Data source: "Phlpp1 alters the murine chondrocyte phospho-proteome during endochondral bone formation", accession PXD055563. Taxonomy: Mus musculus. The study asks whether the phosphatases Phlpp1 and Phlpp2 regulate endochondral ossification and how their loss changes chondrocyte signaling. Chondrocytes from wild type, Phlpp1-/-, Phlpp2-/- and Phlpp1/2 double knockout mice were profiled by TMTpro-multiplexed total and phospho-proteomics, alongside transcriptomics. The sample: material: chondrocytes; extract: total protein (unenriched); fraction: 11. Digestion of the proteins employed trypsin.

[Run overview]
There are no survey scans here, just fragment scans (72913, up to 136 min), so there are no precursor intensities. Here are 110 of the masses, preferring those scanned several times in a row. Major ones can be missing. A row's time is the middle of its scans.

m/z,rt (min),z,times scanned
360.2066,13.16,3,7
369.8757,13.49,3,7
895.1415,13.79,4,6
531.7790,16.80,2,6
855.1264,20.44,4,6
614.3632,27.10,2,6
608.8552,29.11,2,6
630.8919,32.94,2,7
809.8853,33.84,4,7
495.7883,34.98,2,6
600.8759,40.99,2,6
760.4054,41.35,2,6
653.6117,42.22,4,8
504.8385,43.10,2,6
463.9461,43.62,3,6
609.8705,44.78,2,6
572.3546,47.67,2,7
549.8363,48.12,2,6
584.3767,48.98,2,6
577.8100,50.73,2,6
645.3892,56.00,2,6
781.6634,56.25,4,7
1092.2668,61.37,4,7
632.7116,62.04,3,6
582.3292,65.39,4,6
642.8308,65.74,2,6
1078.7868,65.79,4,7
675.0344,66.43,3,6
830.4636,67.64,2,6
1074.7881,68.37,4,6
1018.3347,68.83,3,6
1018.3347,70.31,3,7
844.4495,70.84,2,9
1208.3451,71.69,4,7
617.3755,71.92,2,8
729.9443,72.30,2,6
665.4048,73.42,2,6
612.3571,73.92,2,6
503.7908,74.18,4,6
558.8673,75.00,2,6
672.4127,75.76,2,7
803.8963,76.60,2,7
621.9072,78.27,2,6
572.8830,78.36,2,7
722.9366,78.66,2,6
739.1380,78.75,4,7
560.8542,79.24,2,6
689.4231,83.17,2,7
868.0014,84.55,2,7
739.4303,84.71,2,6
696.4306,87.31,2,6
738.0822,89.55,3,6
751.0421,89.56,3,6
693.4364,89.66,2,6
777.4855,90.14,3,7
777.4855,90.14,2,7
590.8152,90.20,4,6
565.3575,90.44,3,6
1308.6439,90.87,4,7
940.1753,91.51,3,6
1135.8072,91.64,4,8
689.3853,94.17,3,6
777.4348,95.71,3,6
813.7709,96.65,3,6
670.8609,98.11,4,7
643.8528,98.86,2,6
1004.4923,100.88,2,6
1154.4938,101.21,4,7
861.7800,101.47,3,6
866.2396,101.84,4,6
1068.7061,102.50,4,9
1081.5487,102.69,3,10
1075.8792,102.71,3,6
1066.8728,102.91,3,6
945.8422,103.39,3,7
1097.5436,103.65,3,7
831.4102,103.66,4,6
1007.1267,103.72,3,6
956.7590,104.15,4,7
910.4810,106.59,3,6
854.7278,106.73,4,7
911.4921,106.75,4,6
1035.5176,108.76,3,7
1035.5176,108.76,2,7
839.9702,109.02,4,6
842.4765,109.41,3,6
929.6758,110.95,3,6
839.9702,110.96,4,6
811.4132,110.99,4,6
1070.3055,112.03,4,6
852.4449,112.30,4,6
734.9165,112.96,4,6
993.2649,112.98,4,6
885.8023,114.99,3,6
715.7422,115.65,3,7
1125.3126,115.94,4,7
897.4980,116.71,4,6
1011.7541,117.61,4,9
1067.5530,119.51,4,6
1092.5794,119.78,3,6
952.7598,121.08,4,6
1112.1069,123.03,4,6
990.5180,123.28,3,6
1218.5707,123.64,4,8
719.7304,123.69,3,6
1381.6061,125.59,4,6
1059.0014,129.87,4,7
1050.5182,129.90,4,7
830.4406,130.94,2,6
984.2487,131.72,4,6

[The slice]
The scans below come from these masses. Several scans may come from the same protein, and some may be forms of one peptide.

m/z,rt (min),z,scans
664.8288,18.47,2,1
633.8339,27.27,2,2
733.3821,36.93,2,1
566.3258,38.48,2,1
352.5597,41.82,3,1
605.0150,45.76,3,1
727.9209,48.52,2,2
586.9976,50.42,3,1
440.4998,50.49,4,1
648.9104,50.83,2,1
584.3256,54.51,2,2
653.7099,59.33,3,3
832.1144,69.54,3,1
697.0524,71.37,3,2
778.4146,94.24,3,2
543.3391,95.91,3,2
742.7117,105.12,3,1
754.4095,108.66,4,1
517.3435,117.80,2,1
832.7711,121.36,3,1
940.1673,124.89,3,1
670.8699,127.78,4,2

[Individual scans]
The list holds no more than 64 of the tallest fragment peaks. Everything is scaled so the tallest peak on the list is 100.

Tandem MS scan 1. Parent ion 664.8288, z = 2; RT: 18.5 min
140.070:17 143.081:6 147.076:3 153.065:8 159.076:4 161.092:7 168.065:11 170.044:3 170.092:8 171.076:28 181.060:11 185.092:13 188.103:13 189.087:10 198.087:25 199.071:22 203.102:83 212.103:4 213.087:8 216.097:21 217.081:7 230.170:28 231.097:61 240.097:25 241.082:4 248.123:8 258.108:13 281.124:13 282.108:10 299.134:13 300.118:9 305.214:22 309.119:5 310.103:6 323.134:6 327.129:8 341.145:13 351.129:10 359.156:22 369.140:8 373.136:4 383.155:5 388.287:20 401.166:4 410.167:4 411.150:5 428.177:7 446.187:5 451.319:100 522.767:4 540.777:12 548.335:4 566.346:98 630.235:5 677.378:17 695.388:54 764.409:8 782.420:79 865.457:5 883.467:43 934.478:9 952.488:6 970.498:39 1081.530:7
Peptide candidates:
1. TEQSTSEDK[+304.2071] (high)
Peak annotations:
- internal ST-CO, 161.092
- internal ST-H2O, 171.076
- internal QS-CO, 188.103
- internal ST, 189.087
- internal QS-H2O, 198.087
- internal SE-H2O, 199.071
- a2, 203.102
- b2-H2O, 213.087
- internal QS, 216.097
- internal SE, 217.081
- b2, 231.097
- internal EQ-H2O, 240.097
- internal EQ, 258.108
- tag ion, 305.214
- b3-H2O, 341.145
- b3, 359.156
- b4-H2O, 428.177
- b4, 446.187
- y1, 451.319
- y7-H2O^2, 540.777
- y2-H2O, 548.335
- y2, 566.346
- y3-H2O, 677.378
- y3, 695.388
- y4-H2O, 764.409
- y4, 782.420
- y5-H2O, 865.457
- y5, 883.467
- y6-H2O, 952.488
- y6, 970.498
- y7-NH3, 1081.530

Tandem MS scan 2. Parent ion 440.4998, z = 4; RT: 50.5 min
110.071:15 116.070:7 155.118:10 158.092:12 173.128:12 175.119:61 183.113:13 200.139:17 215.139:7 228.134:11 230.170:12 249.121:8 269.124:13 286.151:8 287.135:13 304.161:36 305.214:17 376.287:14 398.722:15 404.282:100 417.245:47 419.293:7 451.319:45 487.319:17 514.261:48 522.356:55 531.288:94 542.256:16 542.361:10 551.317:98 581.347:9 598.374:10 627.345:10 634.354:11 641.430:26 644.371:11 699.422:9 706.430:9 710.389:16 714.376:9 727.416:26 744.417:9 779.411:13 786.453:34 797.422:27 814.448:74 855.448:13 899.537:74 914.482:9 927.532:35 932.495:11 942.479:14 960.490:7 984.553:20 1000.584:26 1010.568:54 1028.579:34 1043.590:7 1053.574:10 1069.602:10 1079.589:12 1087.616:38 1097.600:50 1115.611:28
Peptide candidates:
1. [+304.2071]-RHESLTSLNLER (high)
Peak annotations:
- imm(H), 110.071
- y1-NH3, 158.092
- y1, 175.119
- internal LN-CO, 200.139
- internal LT, 215.139
- internal LN, 228.134
- y2-H2O, 286.151
- y2-NH3, 287.135
- y2, 304.161
- tag ion, 305.214
- b4-H2O^2, 398.722
- y3, 417.245
- y4-NH3, 514.261
- y4, 531.288
- b2-NH3, 581.347
- b2, 598.374
- y5-NH3, 627.345
- y5, 644.371
- a3, 699.422
- b3-NH3, 710.389
- y6-NH3, 714.376
- b3, 727.416
- a4, 786.453
- b4-NH3, 797.422
- b4, 814.448
- a5, 899.537
- b5, 927.532
- a6, 1000.584
- b6-H2O, 1010.568
- b6, 1028.579
- a7, 1087.616
- b7-H2O, 1097.600
- b7, 1115.611

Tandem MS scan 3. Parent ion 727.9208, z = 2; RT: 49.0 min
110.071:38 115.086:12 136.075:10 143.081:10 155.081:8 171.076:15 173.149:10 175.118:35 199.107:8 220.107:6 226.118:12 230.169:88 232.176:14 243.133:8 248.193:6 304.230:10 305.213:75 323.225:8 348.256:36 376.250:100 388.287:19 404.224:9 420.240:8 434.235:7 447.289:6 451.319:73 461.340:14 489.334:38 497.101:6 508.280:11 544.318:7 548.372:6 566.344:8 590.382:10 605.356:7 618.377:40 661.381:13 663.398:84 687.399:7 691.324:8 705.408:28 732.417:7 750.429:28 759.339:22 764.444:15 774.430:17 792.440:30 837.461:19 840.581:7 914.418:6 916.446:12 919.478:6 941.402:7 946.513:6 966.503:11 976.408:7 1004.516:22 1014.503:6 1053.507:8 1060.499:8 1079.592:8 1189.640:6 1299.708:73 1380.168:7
Peptide candidates:
1. [+304.2071]-AIESSPDK[+304.2071] (high)
Peak annotations:
- internal IE, 243.133
- tag ion, 305.213
- a1, 348.256
- b1, 376.250
- y1, 451.319
- a2, 461.340
- b2, 489.334
- y2, 566.344
- a3, 590.382
- b3, 618.377
- y3, 663.398
- b4-H2O, 687.399
- b4, 705.408
- y4-H2O, 732.417
- y4, 750.429
- a5, 764.444
- b5-H2O, 774.430
- b5, 792.440
- y5, 837.461
- y6, 966.503
- b7, 1004.516
- y7, 1079.592

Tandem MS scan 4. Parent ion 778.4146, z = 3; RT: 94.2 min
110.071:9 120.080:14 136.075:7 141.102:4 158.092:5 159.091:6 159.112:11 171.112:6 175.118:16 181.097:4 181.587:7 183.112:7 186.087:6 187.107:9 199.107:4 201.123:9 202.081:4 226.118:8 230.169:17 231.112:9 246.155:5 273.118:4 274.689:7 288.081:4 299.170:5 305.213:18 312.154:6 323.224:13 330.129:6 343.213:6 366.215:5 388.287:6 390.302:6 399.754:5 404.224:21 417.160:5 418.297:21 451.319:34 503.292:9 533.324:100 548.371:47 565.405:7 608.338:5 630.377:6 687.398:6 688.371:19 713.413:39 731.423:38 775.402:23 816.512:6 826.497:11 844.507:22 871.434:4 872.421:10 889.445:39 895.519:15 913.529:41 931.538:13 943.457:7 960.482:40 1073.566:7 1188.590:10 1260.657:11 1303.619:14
Peptide candidates:
1. [+304.2071]-LDPTLSVDDLANSGQVGTAR (high)
Peak annotations:
- y1-NH3, 158.092
- internal SV-CO, 159.112
- internal PT-CO, 171.112
- y1, 175.118
- internal PT-H2O, 181.097
- internal LS-H2O, 183.112
- internal AN, 186.087
- internal SV, 187.107
- internal PT, 199.107
- internal LS, 201.123
- internal NS, 202.081
- y2, 246.155
- internal ANS, 273.118
- internal LAN, 299.170
- tag ion, 305.213
- internal VDD, 330.129
- a1, 390.302
- y4, 404.224
- internal SVDD, 417.160
- b1, 418.297
- y5, 503.292
- b2, 533.324
- b3, 630.377
- y7, 688.371
- b4-H2O, 713.413
- b4, 731.423
- y8, 775.402
- a5, 816.512
- b5-H2O, 826.497
- b5, 844.507
- y9-H2O, 871.434
- y9-NH3, 872.421
- y9, 889.445
- b6-H2O, 913.529
- b6, 931.538
- y10-NH3, 943.457
- y10, 960.482
- y11, 1073.566
- y12, 1188.590
- b9, 1260.657
- y13, 1303.619

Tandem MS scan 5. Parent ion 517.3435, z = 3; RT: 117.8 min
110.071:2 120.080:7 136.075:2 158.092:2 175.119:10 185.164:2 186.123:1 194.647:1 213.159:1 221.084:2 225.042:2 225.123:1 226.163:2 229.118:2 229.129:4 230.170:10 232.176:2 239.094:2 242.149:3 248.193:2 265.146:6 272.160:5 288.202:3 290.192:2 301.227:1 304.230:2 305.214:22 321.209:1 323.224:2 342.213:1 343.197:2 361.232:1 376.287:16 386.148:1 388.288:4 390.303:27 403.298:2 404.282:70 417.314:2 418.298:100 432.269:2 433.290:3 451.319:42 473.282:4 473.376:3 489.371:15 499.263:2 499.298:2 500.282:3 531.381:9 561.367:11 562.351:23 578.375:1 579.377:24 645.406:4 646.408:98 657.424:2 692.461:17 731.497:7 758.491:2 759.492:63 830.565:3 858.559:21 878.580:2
Peptide candidates:
1. [+304.2071]-IIDLVLQK[+304.2071] (high)
Peak annotations:
- internal LV-CO, 185.164
- internal LV, 213.159
- y1^2, 226.163
- internal ID, 229.118
- internal LQ, 242.149
- y2^2, 290.192
- tag ion, 305.214
- a1, 390.303
- b1, 418.298
- y1, 451.319
- b2, 531.381
- y2-H2O, 561.367
- y2-NH3, 562.351
- y2, 579.377
- b3, 646.408
- y3, 692.461
- a4, 731.497
- b4, 759.492
- a5, 830.565
- b5, 858.559

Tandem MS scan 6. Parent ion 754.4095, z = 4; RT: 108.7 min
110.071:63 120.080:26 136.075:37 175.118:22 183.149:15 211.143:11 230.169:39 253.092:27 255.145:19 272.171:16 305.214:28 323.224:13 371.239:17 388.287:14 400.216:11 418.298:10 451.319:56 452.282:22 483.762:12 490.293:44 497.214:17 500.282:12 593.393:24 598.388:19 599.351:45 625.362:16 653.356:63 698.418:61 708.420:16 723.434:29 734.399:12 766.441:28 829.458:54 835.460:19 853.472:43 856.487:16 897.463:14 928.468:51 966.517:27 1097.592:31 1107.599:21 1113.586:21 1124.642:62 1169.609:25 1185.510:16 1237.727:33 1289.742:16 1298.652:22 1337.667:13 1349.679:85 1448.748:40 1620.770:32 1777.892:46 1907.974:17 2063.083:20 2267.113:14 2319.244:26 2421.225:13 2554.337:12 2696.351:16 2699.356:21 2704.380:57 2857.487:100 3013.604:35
Peptide candidates:
1. [+304.2071]-K[+304.2071]EEEIPETISFEMLDAAK[+304.2071] with a sodium ion in place of a proton (+21.982 Da); the site is not settled (low)
Peak annotations:
- imm(F), 120.080
- tag ion, 305.214
- y1, 451.319
- y3, 593.393
- y4, 708.420
- b4, 1124.642
- b5, 1237.727
- y9, 1337.667
- y13, 1777.892
- b12, 2063.083

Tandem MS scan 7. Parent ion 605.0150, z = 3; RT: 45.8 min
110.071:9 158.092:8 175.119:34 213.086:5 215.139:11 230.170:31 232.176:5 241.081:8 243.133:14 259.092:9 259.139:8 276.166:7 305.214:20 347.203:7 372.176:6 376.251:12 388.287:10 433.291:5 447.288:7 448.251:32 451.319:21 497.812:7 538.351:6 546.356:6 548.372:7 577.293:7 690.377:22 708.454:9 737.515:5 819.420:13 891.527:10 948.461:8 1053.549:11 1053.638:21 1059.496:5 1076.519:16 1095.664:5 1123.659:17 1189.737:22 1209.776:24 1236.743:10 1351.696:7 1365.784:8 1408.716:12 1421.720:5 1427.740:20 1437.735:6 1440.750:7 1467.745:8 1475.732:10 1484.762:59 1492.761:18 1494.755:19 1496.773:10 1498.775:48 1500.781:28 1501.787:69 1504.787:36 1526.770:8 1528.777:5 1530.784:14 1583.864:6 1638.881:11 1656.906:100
Peptide candidates:
1. [+304.2071]-K[+304.2071]QEELETATR (high)
Peak annotations:
- y1-NH3, 158.092
- y1, 175.119
- y2-NH3, 259.139
- y2, 276.166
- tag ion, 305.214
- y3, 347.203
- internal EEL, 372.176
- b2^2, 433.291
- y4, 448.251
- b3^2, 497.812
- y5, 577.293
- y6, 690.377
- b1, 737.515
- y7, 819.420
- y8, 948.461
- y9-NH3, 1059.496
- y9, 1076.519
- a4, 1095.664
- b4, 1123.659
- b5, 1236.743
- b6, 1365.784

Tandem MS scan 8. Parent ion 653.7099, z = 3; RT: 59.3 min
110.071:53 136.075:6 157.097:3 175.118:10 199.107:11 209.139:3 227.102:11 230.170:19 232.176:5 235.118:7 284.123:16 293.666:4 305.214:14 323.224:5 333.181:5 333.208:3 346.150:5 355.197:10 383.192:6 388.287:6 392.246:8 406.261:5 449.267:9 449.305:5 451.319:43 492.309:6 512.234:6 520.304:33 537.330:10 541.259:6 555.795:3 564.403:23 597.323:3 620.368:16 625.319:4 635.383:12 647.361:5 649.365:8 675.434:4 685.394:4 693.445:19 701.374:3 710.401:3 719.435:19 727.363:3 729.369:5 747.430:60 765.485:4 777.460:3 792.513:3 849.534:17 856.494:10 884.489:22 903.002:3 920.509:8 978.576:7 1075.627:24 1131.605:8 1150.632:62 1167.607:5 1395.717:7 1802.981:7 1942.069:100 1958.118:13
Peptide candidates:
1. [+304.2071]-SGAQVHPEGVELK[+304.2071] (high)
Peak annotations:
- imm(H), 110.071
- internal GV, 157.097
- internal PE-CO, 199.107
- internal PE, 227.102
- internal HP, 235.118
- internal PEG, 284.123
- tag ion, 305.214
- internal PEGV, 383.192
- b1, 392.246
- b2, 449.267
- y1, 451.319
- a3, 492.309
- internal PEGVE, 512.234
- b3, 520.304
- b8^2, 555.795
- y2, 564.403
- internal PEGVEL, 625.319
- y3-H2O, 675.434
- y3, 693.445
- a5, 719.435
- b5, 747.430
- y4, 792.513
- y5, 849.534
- a6, 856.494
- b6, 884.489
- y6, 978.576
- y7, 1075.627
- b9, 1167.607
- b11, 1395.717

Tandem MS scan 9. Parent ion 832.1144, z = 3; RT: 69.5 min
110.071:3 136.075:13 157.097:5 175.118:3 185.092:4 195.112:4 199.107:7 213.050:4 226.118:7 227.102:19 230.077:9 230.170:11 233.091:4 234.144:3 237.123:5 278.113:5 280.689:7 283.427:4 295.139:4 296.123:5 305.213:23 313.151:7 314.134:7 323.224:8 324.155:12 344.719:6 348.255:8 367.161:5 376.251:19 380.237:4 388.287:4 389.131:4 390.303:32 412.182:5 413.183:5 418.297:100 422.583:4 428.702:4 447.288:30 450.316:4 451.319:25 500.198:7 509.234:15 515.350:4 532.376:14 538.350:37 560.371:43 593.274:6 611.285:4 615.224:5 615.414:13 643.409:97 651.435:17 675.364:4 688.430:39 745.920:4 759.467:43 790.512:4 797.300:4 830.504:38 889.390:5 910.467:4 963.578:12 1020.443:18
Peptide candidates:
1. [+304.2071]-AALQAAPESADDSPSQLSK[+304.2071] (high)
Peak annotations:
- internal PSQ-H2O, 295.139
- internal PES-H2O, 296.123
- tag ion, 305.213
- internal PSQ, 313.151
- internal PES, 314.134
- a1, 348.255
- b1, 376.251
- internal SADD, 389.131
- b2, 447.288
- y1, 451.319
- internal PESAD, 500.198
- a3, 532.376
- y2, 538.350
- b3, 560.371
- internal PESADD, 615.224
- y3, 651.435
- b4, 688.430
- b5, 759.467
- b6, 830.504
- y6, 963.578

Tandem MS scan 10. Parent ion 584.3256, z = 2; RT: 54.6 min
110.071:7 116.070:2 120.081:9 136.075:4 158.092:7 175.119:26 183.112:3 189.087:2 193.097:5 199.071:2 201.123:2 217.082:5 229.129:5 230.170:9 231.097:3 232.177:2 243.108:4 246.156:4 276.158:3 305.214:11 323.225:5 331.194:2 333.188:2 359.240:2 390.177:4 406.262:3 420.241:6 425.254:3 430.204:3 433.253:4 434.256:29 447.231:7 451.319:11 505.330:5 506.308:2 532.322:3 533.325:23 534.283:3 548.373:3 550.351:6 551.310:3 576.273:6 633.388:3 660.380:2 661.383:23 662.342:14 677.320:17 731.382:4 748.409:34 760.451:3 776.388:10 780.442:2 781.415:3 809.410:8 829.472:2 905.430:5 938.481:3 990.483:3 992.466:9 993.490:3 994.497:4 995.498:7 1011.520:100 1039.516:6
Peptide candidates:
1. [+304.2071]-DNQFLAR (high)
Peak annotations:
- imm(F), 120.081
- y1-NH3, 158.092
- y1, 175.119
- y2-NH3, 229.129
- y2, 246.156
- tag ion, 305.214
- y3, 359.240
- internal NQF, 390.177
- b1, 420.241
- y4, 506.308
- b2, 534.283
- b3, 662.342
- y6-NH3, 731.382
- y6, 748.409
- a4, 781.415
- b4, 809.410

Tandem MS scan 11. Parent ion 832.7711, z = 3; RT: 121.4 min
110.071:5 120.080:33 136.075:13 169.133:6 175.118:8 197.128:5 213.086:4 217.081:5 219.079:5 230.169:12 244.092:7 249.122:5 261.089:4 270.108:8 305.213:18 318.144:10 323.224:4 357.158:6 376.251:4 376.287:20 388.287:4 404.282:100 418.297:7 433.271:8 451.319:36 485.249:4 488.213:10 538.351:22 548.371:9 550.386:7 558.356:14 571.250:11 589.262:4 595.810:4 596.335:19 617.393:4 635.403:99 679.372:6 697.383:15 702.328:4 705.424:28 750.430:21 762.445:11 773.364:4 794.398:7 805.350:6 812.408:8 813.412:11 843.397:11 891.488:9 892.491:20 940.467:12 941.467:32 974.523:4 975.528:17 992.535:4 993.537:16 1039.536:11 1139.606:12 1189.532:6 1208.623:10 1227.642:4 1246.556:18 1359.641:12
Peptide candidates:
1. [+304.2071]-VPGFGETFSMEFLDPSK[+304.2071] (high)
Peak annotations:
- imm(F), 120.080
- internal DP, 213.086
- internal SM, 219.079
- internal TF, 249.122
- internal ME, 261.089
- tag ion, 305.213
- a1, 376.287
- b1, 404.282
- y1, 451.319
- internal PGFGE, 488.213
- y2, 538.351
- b3, 558.356
- internal PGFGET, 589.262
- y3-H2O, 617.393
- y3, 635.403
- b4, 705.424
- y4, 750.430
- b5, 762.445
- y11-H2O^2, 794.398
- b6, 891.488
- b7-H2O, 974.523
- b7, 992.535
- b8, 1139.606
- b9-H2O, 1208.623
Likely also present: [+304.2071]-AGYTDQVVIGMDVAASEFYR/3 at m/z 832.75, with y1 175.118, b2 433.271, y3 485.249, b3 596.335, b4 697.383, b5 812.408, y7 843.397, b6 940.467, b7 1039.536

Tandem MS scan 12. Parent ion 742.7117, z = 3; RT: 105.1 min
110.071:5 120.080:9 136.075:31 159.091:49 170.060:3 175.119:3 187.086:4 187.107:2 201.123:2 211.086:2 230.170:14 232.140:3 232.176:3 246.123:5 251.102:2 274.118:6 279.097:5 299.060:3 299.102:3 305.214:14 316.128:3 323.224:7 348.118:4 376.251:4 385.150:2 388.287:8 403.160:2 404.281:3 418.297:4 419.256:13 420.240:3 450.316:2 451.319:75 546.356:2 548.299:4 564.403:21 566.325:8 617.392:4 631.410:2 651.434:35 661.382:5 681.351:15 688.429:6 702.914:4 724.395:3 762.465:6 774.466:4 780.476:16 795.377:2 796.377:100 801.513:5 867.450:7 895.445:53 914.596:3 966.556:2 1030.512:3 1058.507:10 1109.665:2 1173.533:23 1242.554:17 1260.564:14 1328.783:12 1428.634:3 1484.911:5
Peptide candidates:
1. [+304.2071]-NFDDVYDSWESIK[+304.2071] (high)
Peak annotations:
- imm(F), 120.080
- imm(Y), 136.075
- imm(W), 159.091
- internal SI, 201.123
- internal SW-CO, 246.123
- internal YD-CO, 251.102
- internal SW, 274.118
- internal YD, 279.097
- tag ion, 305.214
- internal WE, 316.128
- internal SWE-H2O, 385.150
- internal SWE, 403.160
- b1, 419.256
- y1, 451.319
- y2, 564.403
- b2, 566.325
- y3, 651.434
- b3, 681.351
- y4-H2O, 762.465
- y4, 780.476
- b4, 796.377
- a5, 867.450
- b5, 895.445
- y5, 966.556
- a6, 1030.512
- b6, 1058.507
- b7, 1173.533
- b8-H2O, 1242.554
- b8, 1260.564
- b9-H2O, 1428.634

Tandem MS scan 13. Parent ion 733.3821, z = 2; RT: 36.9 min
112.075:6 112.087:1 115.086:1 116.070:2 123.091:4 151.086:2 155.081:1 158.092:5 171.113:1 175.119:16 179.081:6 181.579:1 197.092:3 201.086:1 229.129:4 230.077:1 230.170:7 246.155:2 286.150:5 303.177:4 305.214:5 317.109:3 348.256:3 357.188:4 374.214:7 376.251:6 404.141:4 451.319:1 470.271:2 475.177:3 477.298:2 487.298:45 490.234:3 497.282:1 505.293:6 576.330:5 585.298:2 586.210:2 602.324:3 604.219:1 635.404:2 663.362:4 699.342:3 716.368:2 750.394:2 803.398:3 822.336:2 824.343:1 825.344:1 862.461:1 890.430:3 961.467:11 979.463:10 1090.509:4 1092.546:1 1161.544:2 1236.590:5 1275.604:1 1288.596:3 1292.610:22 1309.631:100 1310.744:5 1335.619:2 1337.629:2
Peptide candidates:
1. [+304.2071]-AEASSNDIAGAR (high)
Peak annotations:
- imm(R-NH3), 112.087
- y1-NH3, 158.092
- y1, 175.119
- internal EA, 201.086
- y2-NH3, 229.129
- internal ND, 230.077
- y2, 246.155
- y3-NH3, 286.150
- y3, 303.177
- tag ion, 305.214
- internal SND, 317.109
- a1, 348.256
- y4-NH3, 357.188
- y4, 374.214
- b1, 376.251
- internal SSND, 404.141
- y5-NH3, 470.271
- a2, 477.298
- y5, 487.298
- b2, 505.293
- b3, 576.330
- y6-NH3, 585.298
- y6, 602.324
- b4, 663.362
- y7-NH3, 699.342
- y7, 716.368
- b5, 750.394
- y8, 803.398
- y9, 890.430
- y10, 961.467
- b7, 979.463
- y11, 1090.509
- b8, 1092.546

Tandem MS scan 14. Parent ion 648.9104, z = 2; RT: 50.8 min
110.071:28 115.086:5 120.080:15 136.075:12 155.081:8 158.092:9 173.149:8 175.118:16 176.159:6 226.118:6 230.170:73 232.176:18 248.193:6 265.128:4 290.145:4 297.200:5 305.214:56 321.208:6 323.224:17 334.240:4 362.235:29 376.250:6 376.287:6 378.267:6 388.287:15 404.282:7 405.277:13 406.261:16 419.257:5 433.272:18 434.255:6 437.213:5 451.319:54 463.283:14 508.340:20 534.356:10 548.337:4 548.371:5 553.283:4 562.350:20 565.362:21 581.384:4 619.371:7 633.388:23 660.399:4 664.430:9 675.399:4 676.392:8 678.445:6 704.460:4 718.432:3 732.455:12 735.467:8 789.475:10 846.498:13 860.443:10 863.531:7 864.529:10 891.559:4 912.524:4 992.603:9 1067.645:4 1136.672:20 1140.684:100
Peptide candidates:
1. [+304.2071]-TGVAVNK[+304.2071] (fairly high)
Peak annotations:
- tag ion, 305.214
- a1, 378.267
- b1, 406.261
- y1, 451.319
- b2, 463.283
- a3, 534.356
- y2-NH3, 548.337
- b3, 562.350
- y2, 565.362
- b4, 633.388
- y3, 664.430
- a5, 704.460
- b5, 732.455
- y4, 735.467
- b6, 846.498
- y6, 891.559

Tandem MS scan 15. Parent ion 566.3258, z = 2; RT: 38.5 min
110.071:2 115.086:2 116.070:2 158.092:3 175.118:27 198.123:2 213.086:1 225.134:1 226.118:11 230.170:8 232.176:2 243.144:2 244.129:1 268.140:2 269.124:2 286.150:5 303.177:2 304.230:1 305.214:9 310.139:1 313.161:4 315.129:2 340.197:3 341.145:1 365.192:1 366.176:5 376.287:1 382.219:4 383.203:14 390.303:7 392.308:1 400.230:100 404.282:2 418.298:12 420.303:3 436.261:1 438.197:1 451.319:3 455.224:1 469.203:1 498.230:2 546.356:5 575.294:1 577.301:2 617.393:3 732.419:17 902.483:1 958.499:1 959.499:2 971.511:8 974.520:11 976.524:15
Peptide candidates:
1. [+304.2071]-LQADPQR (high)
Peak annotations:
- y1-NH3, 158.092
- y1, 175.118
- internal PQ-CO, 198.123
- internal DP, 213.086
- internal PQ, 226.118
- y2-NH3, 286.150
- y2, 303.177
- tag ion, 305.214
- internal QAD, 315.129
- internal DPQ, 341.145
- y3-H2O, 382.219
- y3-NH3, 383.203
- a1, 390.303
- y3, 400.230
- b1, 418.298
- y4-NH3, 498.230
- b2, 546.356
- b3, 617.393
- b4, 732.419

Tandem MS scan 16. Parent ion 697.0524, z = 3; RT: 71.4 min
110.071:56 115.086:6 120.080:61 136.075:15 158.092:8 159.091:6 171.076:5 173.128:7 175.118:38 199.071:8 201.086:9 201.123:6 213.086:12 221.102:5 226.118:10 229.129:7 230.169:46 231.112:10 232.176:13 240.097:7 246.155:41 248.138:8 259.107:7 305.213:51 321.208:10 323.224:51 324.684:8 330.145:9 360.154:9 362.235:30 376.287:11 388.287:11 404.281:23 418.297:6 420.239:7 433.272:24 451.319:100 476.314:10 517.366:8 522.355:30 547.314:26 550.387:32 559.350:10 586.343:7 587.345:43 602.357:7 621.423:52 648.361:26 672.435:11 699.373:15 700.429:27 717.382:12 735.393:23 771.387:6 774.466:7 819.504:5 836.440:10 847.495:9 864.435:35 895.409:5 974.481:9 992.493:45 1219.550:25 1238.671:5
Peptide candidates:
1. [+304.2071]-QNTSEQFETVAVK[+304.2071] (high)
Peak annotations:
- imm(F), 120.080
- tag ion, 305.213
- b1, 433.272
- y1, 451.319
- b2, 547.314
- y2, 550.387
- y3, 621.423
- b3, 648.361
- b4-H2O, 717.382
- b4, 735.393
- a5, 836.440
- b5, 864.435
- b6-H2O, 974.481
- b6, 992.493

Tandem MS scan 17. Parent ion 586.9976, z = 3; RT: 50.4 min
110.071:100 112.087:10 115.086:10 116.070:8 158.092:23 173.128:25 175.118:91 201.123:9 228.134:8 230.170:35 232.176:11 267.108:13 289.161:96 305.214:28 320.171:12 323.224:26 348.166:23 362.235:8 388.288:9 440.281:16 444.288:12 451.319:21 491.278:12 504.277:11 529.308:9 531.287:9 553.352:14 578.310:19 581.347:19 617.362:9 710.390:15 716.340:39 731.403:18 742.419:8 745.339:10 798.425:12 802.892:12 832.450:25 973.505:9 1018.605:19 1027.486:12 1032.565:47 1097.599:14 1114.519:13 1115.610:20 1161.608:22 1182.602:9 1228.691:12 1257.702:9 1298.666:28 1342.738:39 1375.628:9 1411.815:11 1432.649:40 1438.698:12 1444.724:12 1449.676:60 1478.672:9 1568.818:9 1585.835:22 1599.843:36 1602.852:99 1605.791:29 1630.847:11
Same neutral mass as scan 2, in a different charge state and at about the same time. Shared peaks include scan 2's b7, y1 and y4.
Peptide candidates:
1. [+304.2071]-RHESLTSLNLER (high)
Peak annotations:
- imm(H), 110.071
- imm(R-NH3), 112.087
- y1-NH3, 158.092
- y1, 175.118
- tag ion, 305.214
- y4, 531.287
- b2-NH3, 581.347
- b3-NH3, 710.390
- y6, 731.403
- y7, 832.450
- y9, 1032.565
- b7-H2O, 1097.599
- b7, 1115.610
- y10, 1161.608
- b8, 1228.691
- y11, 1298.666
- b9, 1342.738

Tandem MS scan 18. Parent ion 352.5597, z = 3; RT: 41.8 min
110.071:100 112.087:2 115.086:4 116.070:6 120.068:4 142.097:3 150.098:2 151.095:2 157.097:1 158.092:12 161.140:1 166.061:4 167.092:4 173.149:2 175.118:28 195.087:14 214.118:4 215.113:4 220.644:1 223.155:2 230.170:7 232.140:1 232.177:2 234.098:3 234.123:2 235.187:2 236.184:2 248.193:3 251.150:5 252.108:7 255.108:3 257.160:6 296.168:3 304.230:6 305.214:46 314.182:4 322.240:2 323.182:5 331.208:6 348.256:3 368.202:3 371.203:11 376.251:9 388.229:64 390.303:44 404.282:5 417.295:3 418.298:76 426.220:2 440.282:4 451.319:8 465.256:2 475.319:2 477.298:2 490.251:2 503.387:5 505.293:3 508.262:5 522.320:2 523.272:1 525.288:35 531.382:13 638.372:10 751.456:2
Peptide candidates:
1. [+304.2071]-LIHGGVR (fairly high)
Peak annotations:
- imm(H), 110.071
- imm(R-NH3), 112.087
- internal GV, 157.097
- y1-NH3, 158.092
- internal HG-CO, 167.092
- y1, 175.118
- internal HG, 195.087
- internal GGV, 214.118
- internal IH-CO, 223.155
- internal IH, 251.150
- internal HGG, 252.108
- y2-NH3, 257.160
- tag ion, 305.214
- y3-NH3, 314.182
- y3, 331.208
- y4-NH3, 371.203
- y4, 388.229
- a1, 390.303
- b1, 418.298
- a2, 503.387
- y5-NH3, 508.262
- y5, 525.288
- b2, 531.382
- y6, 638.372

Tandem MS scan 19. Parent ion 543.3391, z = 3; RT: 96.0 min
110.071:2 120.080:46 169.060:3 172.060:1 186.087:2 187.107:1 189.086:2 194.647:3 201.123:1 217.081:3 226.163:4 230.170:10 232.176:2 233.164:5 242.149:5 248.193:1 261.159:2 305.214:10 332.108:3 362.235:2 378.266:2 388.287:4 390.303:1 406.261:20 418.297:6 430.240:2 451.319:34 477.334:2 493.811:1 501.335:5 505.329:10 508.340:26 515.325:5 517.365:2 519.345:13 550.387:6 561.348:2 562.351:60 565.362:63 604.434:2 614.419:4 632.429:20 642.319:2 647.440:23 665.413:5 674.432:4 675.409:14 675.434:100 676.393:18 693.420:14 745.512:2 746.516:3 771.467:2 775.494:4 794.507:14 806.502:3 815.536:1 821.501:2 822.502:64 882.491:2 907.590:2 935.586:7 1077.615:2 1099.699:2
Peptide candidates:
1. [+304.2071]-TVGLFLQGGK[+304.2071] (high)
Peak annotations:
- imm(F), 120.080
- internal QG, 186.087
- y1^2, 226.163
- internal LF-CO, 233.164
- internal LQ, 242.149
- internal LF, 261.159
- tag ion, 305.214
- a1, 378.266
- b1, 406.261
- y1, 451.319
- a2, 477.334
- b2, 505.329
- y2, 508.340
- b3, 562.351
- y3, 565.362
- a4, 647.440
- y4-H2O, 675.409
- b4, 675.434
- y4-NH3, 676.393
- y4, 693.420
- a5, 794.507
- y5, 806.502
- b5, 822.502
- a6, 907.590
- b6, 935.586

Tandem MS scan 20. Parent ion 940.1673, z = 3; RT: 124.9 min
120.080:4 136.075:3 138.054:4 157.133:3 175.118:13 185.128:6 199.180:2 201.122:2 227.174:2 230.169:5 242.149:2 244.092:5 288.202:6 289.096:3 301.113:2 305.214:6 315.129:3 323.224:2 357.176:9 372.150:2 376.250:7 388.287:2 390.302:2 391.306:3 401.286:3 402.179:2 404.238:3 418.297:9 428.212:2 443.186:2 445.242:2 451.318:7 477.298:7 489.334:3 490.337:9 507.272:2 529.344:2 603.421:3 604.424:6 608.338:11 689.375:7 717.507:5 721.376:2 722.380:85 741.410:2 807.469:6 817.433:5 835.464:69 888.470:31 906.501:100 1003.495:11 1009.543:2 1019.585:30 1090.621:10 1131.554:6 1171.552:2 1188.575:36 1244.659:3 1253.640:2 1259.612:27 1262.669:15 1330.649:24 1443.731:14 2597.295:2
Peptide candidates:
1. [+304.2071]-ATMNLALAGDILAAGQDAQC[+57.0215]QLLR (high)
Peak annotations:
- internal LA-CO, 157.133
- y1, 175.118
- internal LA, 185.128
- internal IL-CO, 199.180
- internal IL, 227.174
- internal QL, 242.149
- internal QD, 244.092
- y2, 288.202
- internal QC[+57.0215], 289.096
- internal GQD, 301.113
- tag ion, 305.214
- internal QDA, 315.129
- internal LAGD, 357.176
- internal AGQD, 372.150
- b1, 376.250
- y3, 401.286
- internal C[+57.0215]QL, 402.179
- internal QDAQ, 443.186
- b2, 477.298
- y4, 529.344
- b3, 608.338
- y5, 689.375
- b4, 722.380
- a5, 807.469
- y6, 817.433
- b5, 835.464
- y7, 888.470
- b6, 906.501
- y8, 1003.495
- b7, 1019.585
- b8, 1090.621
- y9, 1131.554
- y10-NH3, 1171.552
- y10, 1188.575
- b10-H2O, 1244.659
- y11, 1259.612
- b10, 1262.669
- y12, 1330.649
- y13, 1443.731

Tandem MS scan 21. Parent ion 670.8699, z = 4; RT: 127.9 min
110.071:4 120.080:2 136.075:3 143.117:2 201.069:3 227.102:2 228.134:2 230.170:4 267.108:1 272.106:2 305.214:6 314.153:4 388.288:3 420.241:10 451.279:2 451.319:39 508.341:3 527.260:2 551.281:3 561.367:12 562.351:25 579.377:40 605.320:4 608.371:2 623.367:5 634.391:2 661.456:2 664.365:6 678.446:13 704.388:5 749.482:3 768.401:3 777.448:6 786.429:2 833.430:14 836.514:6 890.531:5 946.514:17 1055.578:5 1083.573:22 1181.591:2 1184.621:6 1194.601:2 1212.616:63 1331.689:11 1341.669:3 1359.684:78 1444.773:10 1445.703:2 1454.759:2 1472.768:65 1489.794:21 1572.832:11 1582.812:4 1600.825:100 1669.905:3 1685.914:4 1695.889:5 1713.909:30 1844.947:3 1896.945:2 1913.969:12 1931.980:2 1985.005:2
Peptide candidates:
1. [+304.2071]-N[+0.9840]GQVELHEFLQLMSAVQK[+304.2071] (high)
Peak annotations:
- imm(H), 110.071
- imm(F), 120.080
- internal QV, 228.134
- internal HE, 267.108
- tag ion, 305.214
- b1, 420.241
- y1, 451.319
- internal LHEF, 527.260
- y2-H2O, 561.367
- y2-NH3, 562.351
- y2, 579.377
- b3, 605.320
- y3, 678.446
- b4, 704.388
- y4, 749.482
- b5, 833.430
- y5, 836.514
- b6, 946.514
- a7, 1055.578
- b7, 1083.573
- a8, 1184.621
- b8-H2O, 1194.601
- b8, 1212.616
- a9, 1331.689
- b9-H2O, 1341.669
- b9, 1359.684
- a10, 1444.773
- b10-H2O, 1454.759
- b10, 1472.768
- a11, 1572.832
- b11-H2O, 1582.812
- b11, 1600.825
- a12, 1685.914
- b12-H2O, 1695.889
- b12, 1713.909
- b13, 1844.947
- b14-H2O, 1913.969
- b14, 1931.980
- b15-H2O, 1985.005

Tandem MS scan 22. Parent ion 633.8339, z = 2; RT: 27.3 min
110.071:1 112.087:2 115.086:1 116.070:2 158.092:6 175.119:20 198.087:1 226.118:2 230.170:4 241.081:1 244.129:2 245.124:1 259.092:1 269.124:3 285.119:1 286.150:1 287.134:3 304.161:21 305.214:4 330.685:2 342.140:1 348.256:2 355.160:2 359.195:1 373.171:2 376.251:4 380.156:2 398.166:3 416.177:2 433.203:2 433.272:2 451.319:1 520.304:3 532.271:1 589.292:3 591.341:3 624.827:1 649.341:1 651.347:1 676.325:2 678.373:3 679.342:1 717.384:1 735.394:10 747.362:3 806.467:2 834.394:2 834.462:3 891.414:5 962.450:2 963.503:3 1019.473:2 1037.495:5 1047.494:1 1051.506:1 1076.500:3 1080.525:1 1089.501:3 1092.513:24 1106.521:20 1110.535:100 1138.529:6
Peptide candidates:
1. [+304.2071]-AGSASGVEER (high)
Peak annotations:
- imm(R-NH3), 112.087
- y1-NH3, 158.092
- y1, 175.119
- internal SGV-H2O, 226.118
- internal SGV, 244.129
- y2-H2O, 286.150
- y2-NH3, 287.134
- y2, 304.161
- tag ion, 305.214
- a1, 348.256
- internal SGVE, 373.171
- b1, 376.251
- y3-NH3, 416.177
- y3, 433.203
- b2, 433.272
- b3, 520.304
- y4, 532.271
- y5, 589.292
- b4, 591.341
- p-H2O^2, 624.827
- y6, 676.325
- b5, 678.373
- b6-H2O, 717.384
- b6, 735.394
- y7, 747.362
- a7, 806.467
- y8, 834.394
- b7, 834.462
- y9, 891.414
- b8, 963.503

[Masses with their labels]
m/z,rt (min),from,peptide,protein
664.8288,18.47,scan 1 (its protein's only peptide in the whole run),TEQSTSEDK[+304.2071],Slk (rests on one peptide)
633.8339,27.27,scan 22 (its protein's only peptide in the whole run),[+304.2071]-AGSASGVEER,Arl6ip4 (rests on one peptide)
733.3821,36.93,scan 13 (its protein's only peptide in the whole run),[+304.2071]-AEASSNDIAGAR,Cic (rests on one peptide)
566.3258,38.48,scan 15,[+304.2071]-LQADPQR,Gla
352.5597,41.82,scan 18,[+304.2071]-LIHGGVR,Gpd2
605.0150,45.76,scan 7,[+304.2071]-K[+304.2071]QEELETATR,Gpd2
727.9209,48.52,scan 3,[+304.2071]-AIESSPDK[+304.2071],Foxo3
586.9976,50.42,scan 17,[+304.2071]-RHESLTSLNLER,Fam162a
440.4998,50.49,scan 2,[+304.2071]-RHESLTSLNLER,Fam162a
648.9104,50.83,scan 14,[+304.2071]-TGVAVNK[+304.2071],-
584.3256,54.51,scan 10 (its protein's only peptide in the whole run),[+304.2071]-DNQFLAR,Nop14 (rests on one peptide)
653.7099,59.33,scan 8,[+304.2071]-SGAQVHPEGVELK[+304.2071],Preb
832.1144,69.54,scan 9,[+304.2071]-AALQAAPESADDSPSQLSK[+304.2071],Foxo3
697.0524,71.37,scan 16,[+304.2071]-QNTSEQFETVAVK[+304.2071],Tgfbr2
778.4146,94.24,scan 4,[+304.2071]-LDPTLSVDDLANSGQVGTAR,Tgfbr2
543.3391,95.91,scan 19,[+304.2071]-TVGLFLQGGK[+304.2071],Gpd2
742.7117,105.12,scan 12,[+304.2071]-NFDDVYDSWESIK[+304.2071],Gla
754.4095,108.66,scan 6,[+304.2071]-K[+304.2071]EEEIPETISFEMLDAAK[+304.2071] + a sodium ion in place of a proton (+21.982 Da) (site open) (only a guess),"Fam162a, if the peptide is right"
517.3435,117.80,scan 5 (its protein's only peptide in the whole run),[+304.2071]-IIDLVLQK[+304.2071],Ipo8 (rests on one peptide)
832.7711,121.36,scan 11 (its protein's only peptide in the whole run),[+304.2071]-VPGFGETFSMEFLDPSK[+304.2071],Pla2g15 (rests on one peptide)
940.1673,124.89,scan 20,[+304.2071]-ATMNLALAGDILAAGQDAQC[+57.0215]QLLR,Preb
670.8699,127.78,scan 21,[+304.2071]-N[+0.9840]GQVELHEFLQLMSAVQK[+304.2071],Gpd2

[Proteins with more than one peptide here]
- Scans 3 and 9: 2 peptides of Forkhead box protein O3 (Foxo3, Q9WVH4). These scans cover residues 168-175 and 271-289 of its 672 residues.
- Scans 4 and 16: 2 peptides of TGF-beta receptor type-2 (Tgfbr2, Q62312). These scans cover residues 265-277 and 404-423 of its 567 residues.
- Scans 7, 18, 19 and 21: 4 peptides of Glycerol-3-phosphate dehydrogenase, mitochondrial (Gpd2, Q64521). These scans cover residues 114-120, 464-473, 588-597 and 676-693 of its 727 residues.
- Scans 8 and 20: 2 peptides of Guanine nucleotide-exchange factor SEC12 (Preb, Q9WUQ2). These scans cover residues 71-94 and 128-140 of its 417 residues.
- Scans 12 and 15: 2 peptides of Alpha-galactosidase A (Gla, P51569). These scans cover residues 106-112 and 228-240 of its 419 residues.